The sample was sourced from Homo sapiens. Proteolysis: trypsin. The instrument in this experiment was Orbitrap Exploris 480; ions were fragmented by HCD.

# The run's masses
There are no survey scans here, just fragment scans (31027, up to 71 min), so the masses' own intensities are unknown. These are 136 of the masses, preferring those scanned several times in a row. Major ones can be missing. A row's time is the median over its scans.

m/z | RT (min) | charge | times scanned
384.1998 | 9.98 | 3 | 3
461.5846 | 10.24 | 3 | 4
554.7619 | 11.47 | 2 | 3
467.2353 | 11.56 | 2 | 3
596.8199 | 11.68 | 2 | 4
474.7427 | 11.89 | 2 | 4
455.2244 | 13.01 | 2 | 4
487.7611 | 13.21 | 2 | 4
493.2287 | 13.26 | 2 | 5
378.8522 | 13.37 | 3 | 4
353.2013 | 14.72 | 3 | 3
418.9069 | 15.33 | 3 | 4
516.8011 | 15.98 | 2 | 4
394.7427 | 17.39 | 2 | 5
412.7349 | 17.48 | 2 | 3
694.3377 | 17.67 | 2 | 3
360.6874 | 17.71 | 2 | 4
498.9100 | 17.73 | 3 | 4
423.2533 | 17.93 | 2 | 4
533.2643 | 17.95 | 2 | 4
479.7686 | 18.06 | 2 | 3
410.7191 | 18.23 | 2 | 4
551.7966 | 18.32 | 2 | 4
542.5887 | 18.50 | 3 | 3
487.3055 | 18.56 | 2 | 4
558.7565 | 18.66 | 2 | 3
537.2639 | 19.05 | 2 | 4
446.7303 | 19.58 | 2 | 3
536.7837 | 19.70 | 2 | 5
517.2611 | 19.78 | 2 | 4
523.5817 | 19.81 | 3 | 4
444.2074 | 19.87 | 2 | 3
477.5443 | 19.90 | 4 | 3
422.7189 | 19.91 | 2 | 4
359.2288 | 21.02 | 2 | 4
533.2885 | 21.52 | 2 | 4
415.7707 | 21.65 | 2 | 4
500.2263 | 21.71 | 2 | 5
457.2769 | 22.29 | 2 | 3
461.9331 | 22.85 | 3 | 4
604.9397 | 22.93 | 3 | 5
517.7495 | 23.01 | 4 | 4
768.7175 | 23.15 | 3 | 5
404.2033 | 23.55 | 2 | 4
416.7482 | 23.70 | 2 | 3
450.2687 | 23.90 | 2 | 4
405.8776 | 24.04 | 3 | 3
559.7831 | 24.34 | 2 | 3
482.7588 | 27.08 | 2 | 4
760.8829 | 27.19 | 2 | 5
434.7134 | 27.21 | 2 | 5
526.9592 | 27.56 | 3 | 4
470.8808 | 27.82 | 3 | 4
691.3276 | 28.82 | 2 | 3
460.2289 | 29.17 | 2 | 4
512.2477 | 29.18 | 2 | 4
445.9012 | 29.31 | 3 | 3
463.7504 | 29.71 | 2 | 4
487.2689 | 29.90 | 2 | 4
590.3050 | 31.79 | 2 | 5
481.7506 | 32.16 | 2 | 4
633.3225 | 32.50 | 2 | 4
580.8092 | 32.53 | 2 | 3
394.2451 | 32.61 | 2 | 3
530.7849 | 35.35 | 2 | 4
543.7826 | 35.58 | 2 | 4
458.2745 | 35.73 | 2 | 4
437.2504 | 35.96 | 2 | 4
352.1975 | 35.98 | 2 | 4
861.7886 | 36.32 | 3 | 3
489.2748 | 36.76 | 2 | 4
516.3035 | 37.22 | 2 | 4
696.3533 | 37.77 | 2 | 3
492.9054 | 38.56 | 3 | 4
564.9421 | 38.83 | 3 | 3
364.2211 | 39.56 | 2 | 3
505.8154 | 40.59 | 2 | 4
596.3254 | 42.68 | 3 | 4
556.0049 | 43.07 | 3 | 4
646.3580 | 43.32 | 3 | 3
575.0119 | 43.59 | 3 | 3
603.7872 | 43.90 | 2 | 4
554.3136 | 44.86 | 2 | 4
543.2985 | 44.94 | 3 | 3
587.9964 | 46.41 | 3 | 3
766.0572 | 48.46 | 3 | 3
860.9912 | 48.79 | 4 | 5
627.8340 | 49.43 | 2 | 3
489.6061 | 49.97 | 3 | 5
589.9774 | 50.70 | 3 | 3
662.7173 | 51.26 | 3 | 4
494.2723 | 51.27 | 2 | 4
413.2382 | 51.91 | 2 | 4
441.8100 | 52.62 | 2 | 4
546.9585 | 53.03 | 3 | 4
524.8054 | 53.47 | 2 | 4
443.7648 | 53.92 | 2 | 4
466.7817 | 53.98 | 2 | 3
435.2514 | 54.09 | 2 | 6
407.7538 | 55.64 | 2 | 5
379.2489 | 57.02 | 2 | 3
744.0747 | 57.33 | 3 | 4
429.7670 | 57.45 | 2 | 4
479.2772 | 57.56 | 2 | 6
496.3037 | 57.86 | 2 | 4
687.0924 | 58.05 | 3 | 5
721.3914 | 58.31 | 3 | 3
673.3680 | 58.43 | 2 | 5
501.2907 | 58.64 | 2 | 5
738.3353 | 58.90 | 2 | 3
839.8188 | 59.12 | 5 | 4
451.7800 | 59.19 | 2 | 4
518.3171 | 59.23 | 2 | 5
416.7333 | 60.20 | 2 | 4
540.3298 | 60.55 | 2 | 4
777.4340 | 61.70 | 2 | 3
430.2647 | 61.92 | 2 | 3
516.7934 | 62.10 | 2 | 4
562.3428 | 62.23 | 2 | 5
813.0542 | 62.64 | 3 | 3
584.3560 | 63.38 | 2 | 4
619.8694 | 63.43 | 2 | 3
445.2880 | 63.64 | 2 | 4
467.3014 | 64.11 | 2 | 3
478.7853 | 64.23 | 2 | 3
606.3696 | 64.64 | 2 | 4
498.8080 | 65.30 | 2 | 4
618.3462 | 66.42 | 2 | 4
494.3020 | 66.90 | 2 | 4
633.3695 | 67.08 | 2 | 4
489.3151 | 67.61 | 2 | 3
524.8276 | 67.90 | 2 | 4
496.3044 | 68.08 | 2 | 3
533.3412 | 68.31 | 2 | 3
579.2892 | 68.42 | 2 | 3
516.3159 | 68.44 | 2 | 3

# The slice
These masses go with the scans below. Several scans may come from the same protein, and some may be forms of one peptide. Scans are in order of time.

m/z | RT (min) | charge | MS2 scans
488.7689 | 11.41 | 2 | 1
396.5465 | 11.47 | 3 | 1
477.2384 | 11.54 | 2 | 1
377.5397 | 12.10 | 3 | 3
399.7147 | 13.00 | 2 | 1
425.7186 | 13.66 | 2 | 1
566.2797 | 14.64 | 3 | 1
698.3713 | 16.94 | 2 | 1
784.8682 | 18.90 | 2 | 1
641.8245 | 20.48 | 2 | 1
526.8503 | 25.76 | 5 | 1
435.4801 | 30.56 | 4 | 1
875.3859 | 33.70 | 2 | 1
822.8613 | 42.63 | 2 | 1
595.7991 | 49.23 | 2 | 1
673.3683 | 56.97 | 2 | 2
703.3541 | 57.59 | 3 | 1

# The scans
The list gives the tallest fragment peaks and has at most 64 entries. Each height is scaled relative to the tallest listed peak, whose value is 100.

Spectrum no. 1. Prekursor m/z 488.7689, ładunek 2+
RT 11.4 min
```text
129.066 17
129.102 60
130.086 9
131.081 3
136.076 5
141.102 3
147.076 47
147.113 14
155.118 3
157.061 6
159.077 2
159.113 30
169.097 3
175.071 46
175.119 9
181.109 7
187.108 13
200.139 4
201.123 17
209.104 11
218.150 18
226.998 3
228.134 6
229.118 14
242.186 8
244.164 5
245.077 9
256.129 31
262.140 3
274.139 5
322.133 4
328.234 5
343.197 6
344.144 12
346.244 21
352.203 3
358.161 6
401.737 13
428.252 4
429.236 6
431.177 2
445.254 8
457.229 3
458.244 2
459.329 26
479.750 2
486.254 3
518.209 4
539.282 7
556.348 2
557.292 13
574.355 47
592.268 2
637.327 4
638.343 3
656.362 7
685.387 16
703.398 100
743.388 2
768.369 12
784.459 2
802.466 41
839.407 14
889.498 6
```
Peak assignments: y1-H2O (129.102) | y1-NH3 (130.086) | a2 (147.076) | y1 (147.113) | b2-H2O (157.061) | internal SV-CO (159.113) | internal SV-H2O (169.097) | b2 (175.071) | internal SV (187.108) | y2-H2O (200.139) | y2-NH3 (201.123) | y2 (218.150) | internal VE (229.118) | internal IK (242.186) | internal ED (245.077) | b3-H2O (256.129) | b3 (274.139) | y3-H2O (328.234) | y6-H2O(2+) (343.197) | internal VED (344.144) | y3 (346.244) | y6(2+) (352.203) | internal EDI (358.161) | y7(2+) (401.737) | internal DIKA (428.252) | internal SVED (431.177) | y8(2+) (445.254) | internal VEDI (457.229) | y4 (459.329) | internal EDIK (486.254) | b5 (518.209) | y5-H2O (556.348) | y5 (574.355) | y6-H2O (685.387) | y6 (703.398) | y7-H2O (784.459) | y7 (802.466) | y8 (889.498)
Best match: SSVEDIKAK
Match probability: 98%
Source protein: Nucleophosmin (NPM1, P06748) (or a close relative)

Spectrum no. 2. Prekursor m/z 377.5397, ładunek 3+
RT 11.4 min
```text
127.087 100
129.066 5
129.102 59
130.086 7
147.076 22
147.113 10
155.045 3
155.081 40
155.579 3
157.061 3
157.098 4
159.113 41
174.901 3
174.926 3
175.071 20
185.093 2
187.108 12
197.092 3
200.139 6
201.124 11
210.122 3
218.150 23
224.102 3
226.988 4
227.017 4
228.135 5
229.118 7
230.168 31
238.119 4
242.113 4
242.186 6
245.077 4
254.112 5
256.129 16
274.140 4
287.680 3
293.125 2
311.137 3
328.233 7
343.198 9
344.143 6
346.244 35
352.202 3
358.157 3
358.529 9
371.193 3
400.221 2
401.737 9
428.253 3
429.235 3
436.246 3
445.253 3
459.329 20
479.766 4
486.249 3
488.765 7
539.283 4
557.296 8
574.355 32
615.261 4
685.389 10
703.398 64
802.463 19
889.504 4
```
Relative to scan 1, the neutral mass is about 154.07 Da heavier. The peaks in common include that scan's y4, y5, y6, y6(2+), y7, y7(2+), y8 and y8(2+).
Peak assignments: a2 (127.087) | y1-H2O (129.102) | y1-NH3 (130.086) | internal SS-CO (147.076) | y1 (147.113) | b2 (155.081) | internal SS-H2O (157.061) | internal PS-CO (157.098) | internal SV-CO (159.113) | internal SS (175.071) | internal PS (185.093) | internal SV (187.108) | y2-H2O (200.139) | y2-NH3 (201.124) | y2 (218.150) | b3-H2O (224.102) | internal VE (229.118) | y4(2+) (230.168) | b3 (242.113) | internal IK (242.186) | internal ED (245.077) | internal SSV-H2O (256.129) | internal SSV (274.140) | y5(2+) (287.680) | b4-H2O (311.137) | y3-H2O (328.233) | y6-H2O(2+) (343.198) | internal VED (344.143) | y3 (346.244) | y6(2+) (352.202) | internal PSSV (371.193) | y7(2+) (401.737) | internal DIKA (428.253) | y8-H2O(2+) (436.246) | y8(2+) (445.253) | y4 (459.329) | y9-H2O(2+) (479.766) | y9(2+) (488.765) | y5 (574.355) | internal PSSVED (615.261) | y6-H2O (685.389) | y6 (703.398) | y7 (802.463) | y8 (889.504)
Best match: GPSSVEDIKAK
Match probability: 99%
Source protein: Nucleophosmin (NPM1, P06748)

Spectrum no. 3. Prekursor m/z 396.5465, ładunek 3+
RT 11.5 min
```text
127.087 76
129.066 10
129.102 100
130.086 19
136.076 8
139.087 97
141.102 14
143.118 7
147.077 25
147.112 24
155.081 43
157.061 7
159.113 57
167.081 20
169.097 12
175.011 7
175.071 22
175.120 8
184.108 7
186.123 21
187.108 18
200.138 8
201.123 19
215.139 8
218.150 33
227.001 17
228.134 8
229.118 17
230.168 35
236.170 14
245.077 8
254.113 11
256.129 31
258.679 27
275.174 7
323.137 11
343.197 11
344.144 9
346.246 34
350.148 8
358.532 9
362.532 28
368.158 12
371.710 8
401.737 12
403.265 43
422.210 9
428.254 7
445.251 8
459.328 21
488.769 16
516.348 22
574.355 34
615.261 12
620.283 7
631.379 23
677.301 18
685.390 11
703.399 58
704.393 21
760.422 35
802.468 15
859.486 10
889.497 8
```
Peak assignments: nothing assigned
Best match: no confident match

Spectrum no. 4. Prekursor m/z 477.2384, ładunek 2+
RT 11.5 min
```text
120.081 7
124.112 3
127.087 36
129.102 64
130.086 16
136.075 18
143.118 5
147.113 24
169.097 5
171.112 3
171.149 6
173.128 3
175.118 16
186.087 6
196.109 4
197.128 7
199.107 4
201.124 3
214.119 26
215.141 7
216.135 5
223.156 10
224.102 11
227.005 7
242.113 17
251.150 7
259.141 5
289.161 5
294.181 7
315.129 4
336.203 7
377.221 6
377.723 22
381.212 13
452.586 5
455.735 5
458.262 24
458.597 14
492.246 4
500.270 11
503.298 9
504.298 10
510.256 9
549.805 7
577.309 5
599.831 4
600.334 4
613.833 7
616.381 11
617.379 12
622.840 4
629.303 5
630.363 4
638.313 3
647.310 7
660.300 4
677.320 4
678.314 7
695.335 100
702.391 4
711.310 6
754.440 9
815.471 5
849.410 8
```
Peak assignments: Imm-F (120.081) | y1-H2O (129.102) | y1-NH3 (130.086) | y1 (147.113) | b2-NH3 (242.113) | b2 (259.141) | y2 (294.181) | internal GQE (315.129) | y3 (381.212) | y4-H2O (492.246) | y4 (510.256) | y5 (638.313) | b6 (660.300) | y6-H2O (677.320) | y6-NH3 (678.314) | y6 (695.335) | y7-NH3 (849.410)
Best match: SK(carb)GQESFK
Match probability: 65%
Other contenders: (carb)-SKGQESFK (20%)
Source protein: Nucleophosmin (NPM1, P06748)

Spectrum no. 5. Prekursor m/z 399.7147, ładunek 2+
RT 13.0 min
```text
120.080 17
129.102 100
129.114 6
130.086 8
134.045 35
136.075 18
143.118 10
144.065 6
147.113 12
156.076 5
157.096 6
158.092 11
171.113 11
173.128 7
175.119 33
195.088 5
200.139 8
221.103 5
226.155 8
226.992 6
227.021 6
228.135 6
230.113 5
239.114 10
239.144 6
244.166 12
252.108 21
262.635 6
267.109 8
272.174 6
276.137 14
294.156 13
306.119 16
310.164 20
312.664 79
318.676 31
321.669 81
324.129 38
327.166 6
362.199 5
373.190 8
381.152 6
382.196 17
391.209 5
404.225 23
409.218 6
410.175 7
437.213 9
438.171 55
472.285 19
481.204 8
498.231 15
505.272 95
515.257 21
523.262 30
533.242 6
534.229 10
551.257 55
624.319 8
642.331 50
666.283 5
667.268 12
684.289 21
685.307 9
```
Peak assignments: a2 (129.102) | Imm-R (129.114) | b2 (157.096) | y1-NH3 (158.092) | y1 (175.119) | internal HT-H2O (221.103) | internal TQ (230.113) | internal HT (239.114) | b3 (294.156) | y5(2+) (321.669) | y6-H2O(2+) (362.199) | y3 (404.225) | y4 (505.272) | b5 (523.262) | y5 (642.331)
Best match: GVHTQTR
Match probability: 95%
Source protein: SWI/SNF-related matrix-associated actin-dependent regulator of chromatin subfamily D member 2 (SMARCD2, Q92925)

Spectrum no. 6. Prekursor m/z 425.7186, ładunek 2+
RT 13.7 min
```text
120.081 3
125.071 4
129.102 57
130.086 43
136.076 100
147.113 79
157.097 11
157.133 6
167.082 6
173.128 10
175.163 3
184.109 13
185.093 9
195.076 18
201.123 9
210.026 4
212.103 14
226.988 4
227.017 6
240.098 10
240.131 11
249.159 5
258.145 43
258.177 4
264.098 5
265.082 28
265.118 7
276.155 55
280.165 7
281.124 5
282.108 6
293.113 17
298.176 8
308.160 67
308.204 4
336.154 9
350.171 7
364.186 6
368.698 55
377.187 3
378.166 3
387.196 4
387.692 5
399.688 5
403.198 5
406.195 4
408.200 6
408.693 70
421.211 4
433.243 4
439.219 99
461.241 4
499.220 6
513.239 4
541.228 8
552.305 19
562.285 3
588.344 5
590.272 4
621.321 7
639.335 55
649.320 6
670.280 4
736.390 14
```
Peak assignments: y1-H2O (129.102) | y1-NH3 (130.086) | Imm-Y (136.076) | y1 (147.113) | internal PS-CO (157.097) | internal PS-H2O (167.082) | internal SI-CO (173.128) | a2 (184.109) | internal PS (185.093) | b2-NH3 (195.076) | internal SI (201.123) | b2 (212.103) | y2-H2O (258.145) | internal YE-CO (265.118) | y2 (276.155) | internal PSI-H2O (280.165) | b3-H2O (281.124) | b3-NH3 (282.108) | internal YE (293.113) | internal PSI (298.176) | internal SIY (364.186) | y6(2+) (368.698) | internal IYE (406.195) | y3-H2O (421.211) | y3 (439.219) | internal PSIY (461.241) | y4 (552.305) | y5-H2O (621.321) | y5 (639.335) | y6 (736.390)
Best match: NPSIYEK
Match probability: 99%
Source protein: SAP30-binding protein (SAP30BP, Q9UHR5)

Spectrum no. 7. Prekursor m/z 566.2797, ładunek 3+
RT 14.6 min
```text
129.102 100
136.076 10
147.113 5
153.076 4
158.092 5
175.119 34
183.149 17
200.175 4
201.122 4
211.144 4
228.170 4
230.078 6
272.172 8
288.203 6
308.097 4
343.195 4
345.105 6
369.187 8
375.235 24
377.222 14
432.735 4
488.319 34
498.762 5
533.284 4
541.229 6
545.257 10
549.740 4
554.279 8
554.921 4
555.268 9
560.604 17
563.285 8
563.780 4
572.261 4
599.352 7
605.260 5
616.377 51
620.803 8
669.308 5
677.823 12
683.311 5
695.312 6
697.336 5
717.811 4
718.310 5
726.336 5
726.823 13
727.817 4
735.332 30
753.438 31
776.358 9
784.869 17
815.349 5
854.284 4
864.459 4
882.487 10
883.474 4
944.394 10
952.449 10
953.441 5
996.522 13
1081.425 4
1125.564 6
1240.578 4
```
Peak assignments: y1-NH3 (158.092) | y1 (175.119) | a2 (200.175) | internal LS (201.122) | b2-NH3 (211.144) | b2 (228.170) | internal DN (230.078) | y2 (288.203) | b3 (343.195) | internal DND (345.105) | y3 (375.235) | y6(2+) (377.222) | y7-H2O(2+) (432.735) | y4 (488.319) | y8(2+) (498.762) | b9(2+) (541.229) | y9-H2O(2+) (554.279) | precursor-NH3(3+) (560.604) | y9(2+) (563.285) | b5 (572.261) | y5-NH3 (599.352) | b10(2+) (605.260) | y5 (616.377) | y10(2+) (620.803) | y11-NH3(2+) (669.308) | y11(2+) (677.823) | y12-H2O(2+) (726.336) | y12-NH3(2+) (726.823) | y12(2+) (735.332) | y6 (753.438) | y13-NH3(2+) (776.358) | y13(2+) (784.869) | b7 (815.349) | y7-H2O (864.459) | y7 (882.487) | b8 (944.394) | y8 (996.522) | y9 (1125.564) | y10 (1240.578)
Best match: KVDNDENEHQLSLR
Match probability: 99%
Source protein: Nucleophosmin (NPM1, P06748)

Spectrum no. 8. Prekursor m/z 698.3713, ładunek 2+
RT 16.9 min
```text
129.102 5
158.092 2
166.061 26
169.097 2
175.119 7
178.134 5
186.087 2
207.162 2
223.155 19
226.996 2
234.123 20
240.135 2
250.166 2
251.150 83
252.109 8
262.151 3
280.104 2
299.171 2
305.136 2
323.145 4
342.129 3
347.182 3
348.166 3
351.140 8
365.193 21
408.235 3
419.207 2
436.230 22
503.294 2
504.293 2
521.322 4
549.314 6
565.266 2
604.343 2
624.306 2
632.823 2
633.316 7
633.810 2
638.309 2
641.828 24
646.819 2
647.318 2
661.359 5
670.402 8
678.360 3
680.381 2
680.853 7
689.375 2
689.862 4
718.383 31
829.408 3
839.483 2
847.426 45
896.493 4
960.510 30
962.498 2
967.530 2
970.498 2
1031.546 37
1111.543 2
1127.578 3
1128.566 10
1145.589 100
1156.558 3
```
Peak assignments: y1-NH3 (158.092) | y1 (175.119) | internal NA (186.087) | a2 (223.155) | b2 (251.150) | internal HN (252.109) | y2 (262.151) | internal NAI (299.171) | internal HNA (323.145) | b3-H2O (347.182) | b3-NH3 (348.166) | b3 (365.193) | a4 (408.235) | b4-NH3 (419.207) | b4 (436.230) | y4 (503.294) | a5 (521.322) | b5 (549.314) | y5 (604.343) | y12-H2O(2+) (632.823) | y12-NH3(2+) (633.316) | y12(2+) (641.828) | y6 (661.359) | b6 (678.360) | precursor-NH3(2+) (689.862) | y7 (718.383) | y8-H2O (829.408) | y8 (847.426) | y9 (960.510) | y10 (1031.546) | y11-H2O (1127.578) | y11-NH3 (1128.566) | y11 (1145.589)
Best match: LHNAIEGGTQLSR
Match probability: 99%
Source protein: H/ACA ribonucleoprotein complex subunit DKC1 (DKC1, O60832)

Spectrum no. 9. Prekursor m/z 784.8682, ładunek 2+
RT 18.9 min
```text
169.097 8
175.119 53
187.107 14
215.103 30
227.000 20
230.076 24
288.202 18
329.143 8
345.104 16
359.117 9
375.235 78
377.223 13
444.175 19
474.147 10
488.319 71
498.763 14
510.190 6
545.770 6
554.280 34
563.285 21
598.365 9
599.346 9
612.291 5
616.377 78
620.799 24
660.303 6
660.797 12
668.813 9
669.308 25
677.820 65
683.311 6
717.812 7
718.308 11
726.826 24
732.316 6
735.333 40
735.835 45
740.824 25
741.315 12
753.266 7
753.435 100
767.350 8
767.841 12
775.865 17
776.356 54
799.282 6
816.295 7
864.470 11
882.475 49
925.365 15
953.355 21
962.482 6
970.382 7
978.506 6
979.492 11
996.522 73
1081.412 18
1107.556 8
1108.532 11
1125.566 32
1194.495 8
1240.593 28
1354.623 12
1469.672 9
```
Relative to scan 7, the neutral mass is about 128.10 Da lighter. Shared peaks include that scan's y8, y8(2+), y9, y9(2+), y10, y10(2+), y11(2+) and y12(2+). Shifted by that mass: scan 7's b3 to 215.103 (b2 here), b5 to 444.175 (b4 here), b8 to 816.295 (b7 here).
Peak assignments: y1 (175.119) | a2 (187.107) | b2 (215.103) | internal DN (230.076) | y2 (288.202) | b3 (329.143) | internal DND (345.104) | internal NDE (359.117) | y3 (375.235) | y6(2+) (377.223) | b4 (444.175) | internal DNDE (474.147) | y4 (488.319) | y8(2+) (498.763) | internal ENEH (510.190) | y9-H2O(2+) (554.280) | y9(2+) (563.285) | y5-H2O (598.365) | y5-NH3 (599.346) | y10-NH3(2+) (612.291) | y5 (616.377) | y10(2+) (620.799) | y11-H2O(2+) (668.813) | y11-NH3(2+) (669.308) | y11(2+) (677.820) | y12-NH3(2+) (726.826) | y12(2+) (735.333) | y12(2+) isotope (735.835) | y6 (753.435) | precursor-H2O(2+) (775.865) | precursor-NH3(2+) (776.356) | b7-NH3 (799.282) | b7 (816.295) | y7-H2O (864.470) | y7 (882.475) | a8 (925.365) | b8 (953.355) | y8-H2O (978.506) | y8-NH3 (979.492) | y8 (996.522) | b9 (1081.412) | y9-H2O (1107.556) | y9-NH3 (1108.532) | y9 (1125.566) | b10 (1194.495) | y10 (1240.593) | y11 (1354.623) | y12 (1469.672)
Best match: VDNDENEHQLSLR
Match probability: 99%
Source protein: Nucleophosmin (NPM1, P06748)

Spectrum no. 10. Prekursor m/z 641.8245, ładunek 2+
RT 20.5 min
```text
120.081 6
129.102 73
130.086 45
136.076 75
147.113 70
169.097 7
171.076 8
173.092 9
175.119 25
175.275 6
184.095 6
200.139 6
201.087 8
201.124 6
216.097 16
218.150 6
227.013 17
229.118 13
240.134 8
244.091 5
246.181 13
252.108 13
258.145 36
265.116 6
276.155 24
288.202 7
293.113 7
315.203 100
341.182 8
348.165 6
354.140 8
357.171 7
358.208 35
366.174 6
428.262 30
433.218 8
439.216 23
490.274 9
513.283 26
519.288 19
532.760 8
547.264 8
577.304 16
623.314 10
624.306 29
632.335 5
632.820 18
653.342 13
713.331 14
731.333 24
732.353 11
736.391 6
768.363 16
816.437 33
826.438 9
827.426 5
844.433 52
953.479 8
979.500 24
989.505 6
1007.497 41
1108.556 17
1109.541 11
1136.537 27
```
Compared with scan 6, the neutral mass is about 432.21 Da heavier. Shared peaks include scan 6's y1, y2, y3 and y6.
Peak assignments: Imm-F (120.081) | y1-H2O (129.102) | y1-NH3 (130.086) | Imm-Y (136.076) | y1 (147.113) | internal SI (201.124) | y2-H2O (258.145) | internal YE-CO (265.116) | y2 (276.155) | internal YE (293.113) | b6-H2O(2+) (357.171) | b6(2+) (366.174) | b3 (433.218) | y3 (439.216) | b4 (547.264) | y9(2+) (577.304) | precursor-H2O(2+) (632.820) | b6-H2O (713.331) | b6 (731.333) | y6 (736.391) | a7 (816.437) | b7 (844.433) | a8 (979.500) | y8-NH3 (989.505) | b8 (1007.497) | b9 (1136.537)
Best match: EFRNPSIYEK
Match probability: 99%
Source protein: SAP30-binding protein (SAP30BP, Q9UHR5)

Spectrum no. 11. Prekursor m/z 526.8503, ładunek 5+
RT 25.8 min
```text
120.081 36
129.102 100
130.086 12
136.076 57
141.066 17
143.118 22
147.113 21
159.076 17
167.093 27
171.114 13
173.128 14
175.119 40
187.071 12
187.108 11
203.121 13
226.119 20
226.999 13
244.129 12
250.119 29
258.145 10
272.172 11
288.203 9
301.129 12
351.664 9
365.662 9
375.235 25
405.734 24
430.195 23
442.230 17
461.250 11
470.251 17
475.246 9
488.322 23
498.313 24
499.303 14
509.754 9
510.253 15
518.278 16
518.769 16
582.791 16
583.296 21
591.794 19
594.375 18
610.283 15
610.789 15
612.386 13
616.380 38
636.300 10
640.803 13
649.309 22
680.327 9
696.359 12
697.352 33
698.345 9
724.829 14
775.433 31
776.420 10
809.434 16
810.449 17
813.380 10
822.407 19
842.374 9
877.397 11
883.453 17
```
Compared with scan 7, the neutral mass is about 933.40 Da heavier. Shared peaks include that scan's y1, y2, y3, y4 and y5.
Peak assignments: Imm-F (120.081) | Imm-Y (136.076) | a2 (159.076) | y1 (175.119) | b2 (187.071) | internal DK (244.129) | y2 (288.203) | internal YH (301.129) | b6(2+) (365.662) | y3 (375.235) | y6(2+) (405.734) | b4 (430.195) | y7-H2O(2+) (461.250) | y7(2+) (470.251) | y4 (488.322) | y8-H2O(2+) (518.278) | y8-NH3(2+) (518.769) | y9-H2O(2+) (582.791) | y9-H2O(2+) isotope (583.296) | y9(2+) (591.794) | b10(2+) (610.283) | b10(2+) isotope (610.789) | y5 (616.380) | y10-NH3(2+) (640.803) | y10(2+) (649.309) | b12(2+) (724.829) | y6 (810.449) | y13(2+) (813.380) | b7 (877.397)
Best match: ADKDYHFKVDNDENEH(cam)QLSLR
Match probability: 90%
Source protein: Nucleophosmin (NPM1, P06748)

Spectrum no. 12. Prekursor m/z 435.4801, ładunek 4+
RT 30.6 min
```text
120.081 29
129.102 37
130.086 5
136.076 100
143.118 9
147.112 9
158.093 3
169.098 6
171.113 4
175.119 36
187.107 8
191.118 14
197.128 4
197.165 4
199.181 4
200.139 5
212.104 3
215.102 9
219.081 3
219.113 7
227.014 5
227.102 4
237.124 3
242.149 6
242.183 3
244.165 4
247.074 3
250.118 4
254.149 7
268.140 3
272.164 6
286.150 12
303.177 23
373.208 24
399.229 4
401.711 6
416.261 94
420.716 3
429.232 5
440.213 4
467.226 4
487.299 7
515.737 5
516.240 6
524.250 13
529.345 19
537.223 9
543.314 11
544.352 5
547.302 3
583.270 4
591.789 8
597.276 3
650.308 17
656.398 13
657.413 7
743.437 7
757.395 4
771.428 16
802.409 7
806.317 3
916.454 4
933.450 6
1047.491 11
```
Peak assignments: Imm-Y (136.076) | y1-NH3 (158.093) | y1 (175.119) | internal MD-CO (219.081) | internal IQ (242.149) | b2 (242.183) | internal MD (247.074) | b7(3+) (268.140) | y2-NH3 (286.150) | y2 (303.177) | y3-NH3 (399.229) | b7(2+) (401.711) | y3 (416.261) | b8(2+) (467.226) | b9-NH3(2+) (515.737) | b9-NH3(2+) isotope (516.240) | b9(2+) (524.250) | y4 (529.345) | y9-H2O(2+) (583.270) | b7 (802.409) | b8 (933.450) | b9 (1047.491)
Best match: KIKEGMDMNYIIQR
Match probability: 99%
Source protein: SAP30-binding protein (SAP30BP, Q9UHR5)
Another precursor seems to contribute: VDLGLPEK, 2+, precursor 435.75. Ions: y1 (147.112) | b2 (215.102) | y3 (373.208) | y5 (543.314) | y6 (656.398) | y7 (771.428)

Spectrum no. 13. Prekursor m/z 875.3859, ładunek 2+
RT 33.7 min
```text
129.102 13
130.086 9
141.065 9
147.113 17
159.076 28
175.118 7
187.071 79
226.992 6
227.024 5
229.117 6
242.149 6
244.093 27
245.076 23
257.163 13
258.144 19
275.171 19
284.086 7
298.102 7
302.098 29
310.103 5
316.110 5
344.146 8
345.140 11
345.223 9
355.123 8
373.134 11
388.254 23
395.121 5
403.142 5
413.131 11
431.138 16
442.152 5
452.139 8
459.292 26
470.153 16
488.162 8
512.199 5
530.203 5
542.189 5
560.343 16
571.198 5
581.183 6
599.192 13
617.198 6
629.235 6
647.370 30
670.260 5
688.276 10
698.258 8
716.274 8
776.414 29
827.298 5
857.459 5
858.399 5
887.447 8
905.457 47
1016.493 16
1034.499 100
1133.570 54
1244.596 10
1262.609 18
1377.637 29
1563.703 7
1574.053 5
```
Peak assignments: y1-H2O (129.102) | y1-NH3 (130.086) | y1 (147.113) | a2 (159.076) | b2 (187.071) | internal EV (229.117) | internal LQ (242.149) | b3 (244.093) | internal ED (245.076) | y2-H2O (257.163) | y2-NH3 (258.144) | y2 (275.171) | internal GED-H2O (284.086) | internal GED (302.098) | internal DEV (344.146) | a4 (345.140) | b4-H2O (355.123) | b4 (373.134) | y3 (388.254) | internal EGED (431.138) | y4 (459.292) | b5-H2O (470.153) | b5 (488.162) | y5 (560.343) | b6-H2O (599.192) | b6 (617.198) | y6 (647.370) | a7 (688.276) | b7-H2O (698.258) | b7 (716.274) | y7 (776.414) | b8-H2O (827.298) | y8-H2O (887.447) | y8 (905.457) | y9-H2O (1016.493) | y9 (1034.499) | y10 (1133.570) | y11-H2O (1244.596) | y11 (1262.609) | y12 (1377.637) | y14 (1563.703)
Best match: GEGEDEVEEESTALQK
Match probability: 99%
Source protein: Remodeling and spacing factor 1 (RSF1, Q96T23)

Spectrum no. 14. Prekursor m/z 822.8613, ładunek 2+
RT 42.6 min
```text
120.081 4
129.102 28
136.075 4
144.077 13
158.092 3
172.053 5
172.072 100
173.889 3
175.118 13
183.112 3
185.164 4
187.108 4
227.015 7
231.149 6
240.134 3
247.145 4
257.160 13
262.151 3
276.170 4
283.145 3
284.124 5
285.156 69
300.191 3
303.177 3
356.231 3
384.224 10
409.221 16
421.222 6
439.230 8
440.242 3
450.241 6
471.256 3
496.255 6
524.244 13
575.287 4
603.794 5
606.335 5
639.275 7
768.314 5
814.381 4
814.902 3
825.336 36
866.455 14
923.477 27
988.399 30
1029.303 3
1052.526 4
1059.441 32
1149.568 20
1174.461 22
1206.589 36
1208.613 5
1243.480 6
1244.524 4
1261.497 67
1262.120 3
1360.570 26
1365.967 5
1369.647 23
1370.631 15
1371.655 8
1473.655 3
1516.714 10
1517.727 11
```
Peak assignments: Imm-F (120.081) | Imm-Y (136.075) | a2 (144.077) | y1-NH3 (158.092) | b2 (172.072) | y1 (175.118) | internal VS (187.108) | a3 (257.160) | y2 (262.151) | b3 (285.156) | internal LVS (300.191) | a4 (356.231) | b4 (384.224) | y3 (409.221) | b5 (471.256) | y4 (524.244) | y5 (639.275) | y6 (768.314) | y7 (825.336) | y8 (988.399) | y9 (1059.441) | y10 (1174.461) | y11-H2O (1243.480) | y11 (1261.497) | y12 (1360.570) | y13 (1473.655)
Best match: (cam)-GGLVSDAYGEDDFSR
Match probability: 70%
Source protein: SAP30-binding protein (SAP30BP, Q9UHR5), if the peptide is right

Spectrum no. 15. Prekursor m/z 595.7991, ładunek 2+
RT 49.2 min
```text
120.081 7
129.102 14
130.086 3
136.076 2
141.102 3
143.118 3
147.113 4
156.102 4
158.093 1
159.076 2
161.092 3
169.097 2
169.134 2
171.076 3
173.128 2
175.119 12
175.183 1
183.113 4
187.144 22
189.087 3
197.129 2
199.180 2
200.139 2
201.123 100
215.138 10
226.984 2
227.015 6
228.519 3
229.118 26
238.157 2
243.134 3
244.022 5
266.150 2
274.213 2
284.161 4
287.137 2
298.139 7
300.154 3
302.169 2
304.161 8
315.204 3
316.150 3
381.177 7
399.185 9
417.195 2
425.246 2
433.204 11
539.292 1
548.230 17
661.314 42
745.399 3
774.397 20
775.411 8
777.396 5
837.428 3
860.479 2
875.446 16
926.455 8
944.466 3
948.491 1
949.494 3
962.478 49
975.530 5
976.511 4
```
Peak assignments: y1-NH3 (158.093) | internal ST-CO (161.092) | internal ST-H2O (171.076) | y1 (175.119) | internal TI-CO (187.144) | internal ST (189.087) | internal TI-H2O (197.129) | a2 (201.123) | internal TI (215.138) | b2 (229.118) | internal IST-H2O (284.161) | y2-NH3 (287.137) | b3-H2O (298.139) | internal IST (302.169) | y2 (304.161) | b3 (316.150) | b4-H2O (399.185) | b4 (417.195) | y3 (433.204) | y4 (548.230) | y5 (661.314) | y6 (774.397) | y7 (875.446) | y8-H2O (944.466) | y8 (962.478)
Best match: DISTILDEER
Match probability: 99%
Source protein: Remodeling and spacing factor 1 (RSF1, Q96T23)

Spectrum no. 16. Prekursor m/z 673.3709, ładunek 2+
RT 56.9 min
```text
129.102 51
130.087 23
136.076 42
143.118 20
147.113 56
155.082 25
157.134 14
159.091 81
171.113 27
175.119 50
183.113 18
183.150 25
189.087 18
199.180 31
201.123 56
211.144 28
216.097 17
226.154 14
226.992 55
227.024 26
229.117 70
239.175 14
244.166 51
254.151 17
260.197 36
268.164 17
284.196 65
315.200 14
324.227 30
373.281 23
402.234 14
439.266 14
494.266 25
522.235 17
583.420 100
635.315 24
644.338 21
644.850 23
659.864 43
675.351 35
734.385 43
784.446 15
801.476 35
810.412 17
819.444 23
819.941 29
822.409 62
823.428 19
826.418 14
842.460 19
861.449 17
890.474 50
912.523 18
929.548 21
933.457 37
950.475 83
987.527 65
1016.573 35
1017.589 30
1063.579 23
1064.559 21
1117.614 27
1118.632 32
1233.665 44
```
Peak assignments: y1-H2O (129.102) | y1-NH3 (130.087) | y1 (147.113) | Imm-W (159.091) | a2 (201.123) | b2 (229.117) | y2 (260.197) | internal PLL (324.227) | y3 (373.281) | y5 (583.420) | y6-NH3 (784.446) | y6 (801.476) | y7-NH3 (912.523) | y7 (929.548) | y8 (1016.573) | y9 (1117.614)
Best match: LDTSQW(diox)PLLLK
Match probability: 90%
Source protein: H/ACA ribonucleoprotein complex subunit DKC1 (DKC1, O60832)

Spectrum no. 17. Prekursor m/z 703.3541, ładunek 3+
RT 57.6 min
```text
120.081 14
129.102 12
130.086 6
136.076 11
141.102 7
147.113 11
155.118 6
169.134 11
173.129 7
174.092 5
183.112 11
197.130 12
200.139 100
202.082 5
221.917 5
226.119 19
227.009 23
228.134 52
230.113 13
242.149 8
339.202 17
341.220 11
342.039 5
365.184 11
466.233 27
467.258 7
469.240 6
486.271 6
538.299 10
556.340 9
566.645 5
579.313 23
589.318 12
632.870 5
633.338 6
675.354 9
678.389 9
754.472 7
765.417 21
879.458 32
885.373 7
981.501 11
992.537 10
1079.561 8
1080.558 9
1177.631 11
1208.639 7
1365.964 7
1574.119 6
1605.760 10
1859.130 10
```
Peak assignments: y1-H2O (129.102) | y1-NH3 (130.086) | y1 (147.113) | y3-H2O(2+) (174.092) | a2 (200.139) | internal NS (202.082) | b2 (228.134) | b3 (341.220) | y3 (365.184) | y4 (466.233) | y5 (579.313) | y6 (678.389) | y7 (765.417) | y8 (879.458) | y9 (992.537) | y10 (1079.561) | y10 isotope (1080.558) | y11 (1208.639)
Best match: NIITEGNGTESLNSVITSMK
Match probability: 99%
Source protein: Remodeling and spacing factor 1 (RSF1, Q96T23)

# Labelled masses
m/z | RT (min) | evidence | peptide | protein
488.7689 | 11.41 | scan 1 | SSVEDIKAK | NPM1 (or a close relative)
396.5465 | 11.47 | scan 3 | unknown | -
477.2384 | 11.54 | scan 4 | SK(carb)GQESFK (site uncertain) | NPM1
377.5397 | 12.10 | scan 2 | GPSSVEDIKAK | NPM1
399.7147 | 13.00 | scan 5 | GVHTQTR | SMARCD2
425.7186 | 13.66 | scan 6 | NPSIYEK | SAP30BP
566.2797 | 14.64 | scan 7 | KVDNDENEHQLSLR | NPM1
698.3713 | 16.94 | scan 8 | LHNAIEGGTQLSR | DKC1
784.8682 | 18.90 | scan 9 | VDNDENEHQLSLR | NPM1
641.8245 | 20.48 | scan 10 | EFRNPSIYEK | SAP30BP
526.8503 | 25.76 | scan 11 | ADKDYHFKVDNDENEH(cam)QLSLR | NPM1
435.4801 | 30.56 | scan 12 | KIKEGMDMNYIIQR | SAP30BP
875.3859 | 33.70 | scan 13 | GEGEDEVEEESTALQK | RSF1
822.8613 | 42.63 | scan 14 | (cam)-GGLVSDAYGEDDFSR (uncertain) | SAP30BP, if the peptide is right
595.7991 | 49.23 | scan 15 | DISTILDEER | RSF1
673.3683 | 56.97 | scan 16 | LDTSQW(diox)PLLLK | DKC1
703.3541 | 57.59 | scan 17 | NIITEGNGTESLNSVITSMK | RSF1

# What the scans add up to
- Scans 1, 2, 4, 7, 9 and 11: 6 peptides of Nucleophosmin (NPM1, P06748). These scans cover residues 25-45, 222-229 and 240-250 of its 294 residues. 1 of the peptides could also come from a close relative.
- Scans 6, 10 and 12: 3 peptides of SAP30-binding protein (SAP30BP, Q9UHR5). These scans cover residues 142-155 and 158-167 of its 308 residues. Scan 14 may belong here too.
- Scans 8 and 16: 2 peptides of H/ACA ribonucleoprotein complex subunit DKC1 (DKC1, O60832). These scans cover residues 47-57 and 159-171 of its 514 residues.
- Scans 13, 15 and 17: 3 peptides of Remodeling and spacing factor 1 (RSF1, Q96T23). These scans cover residues 479-498, 801-816 and 1062-1071 of its 1441 residues.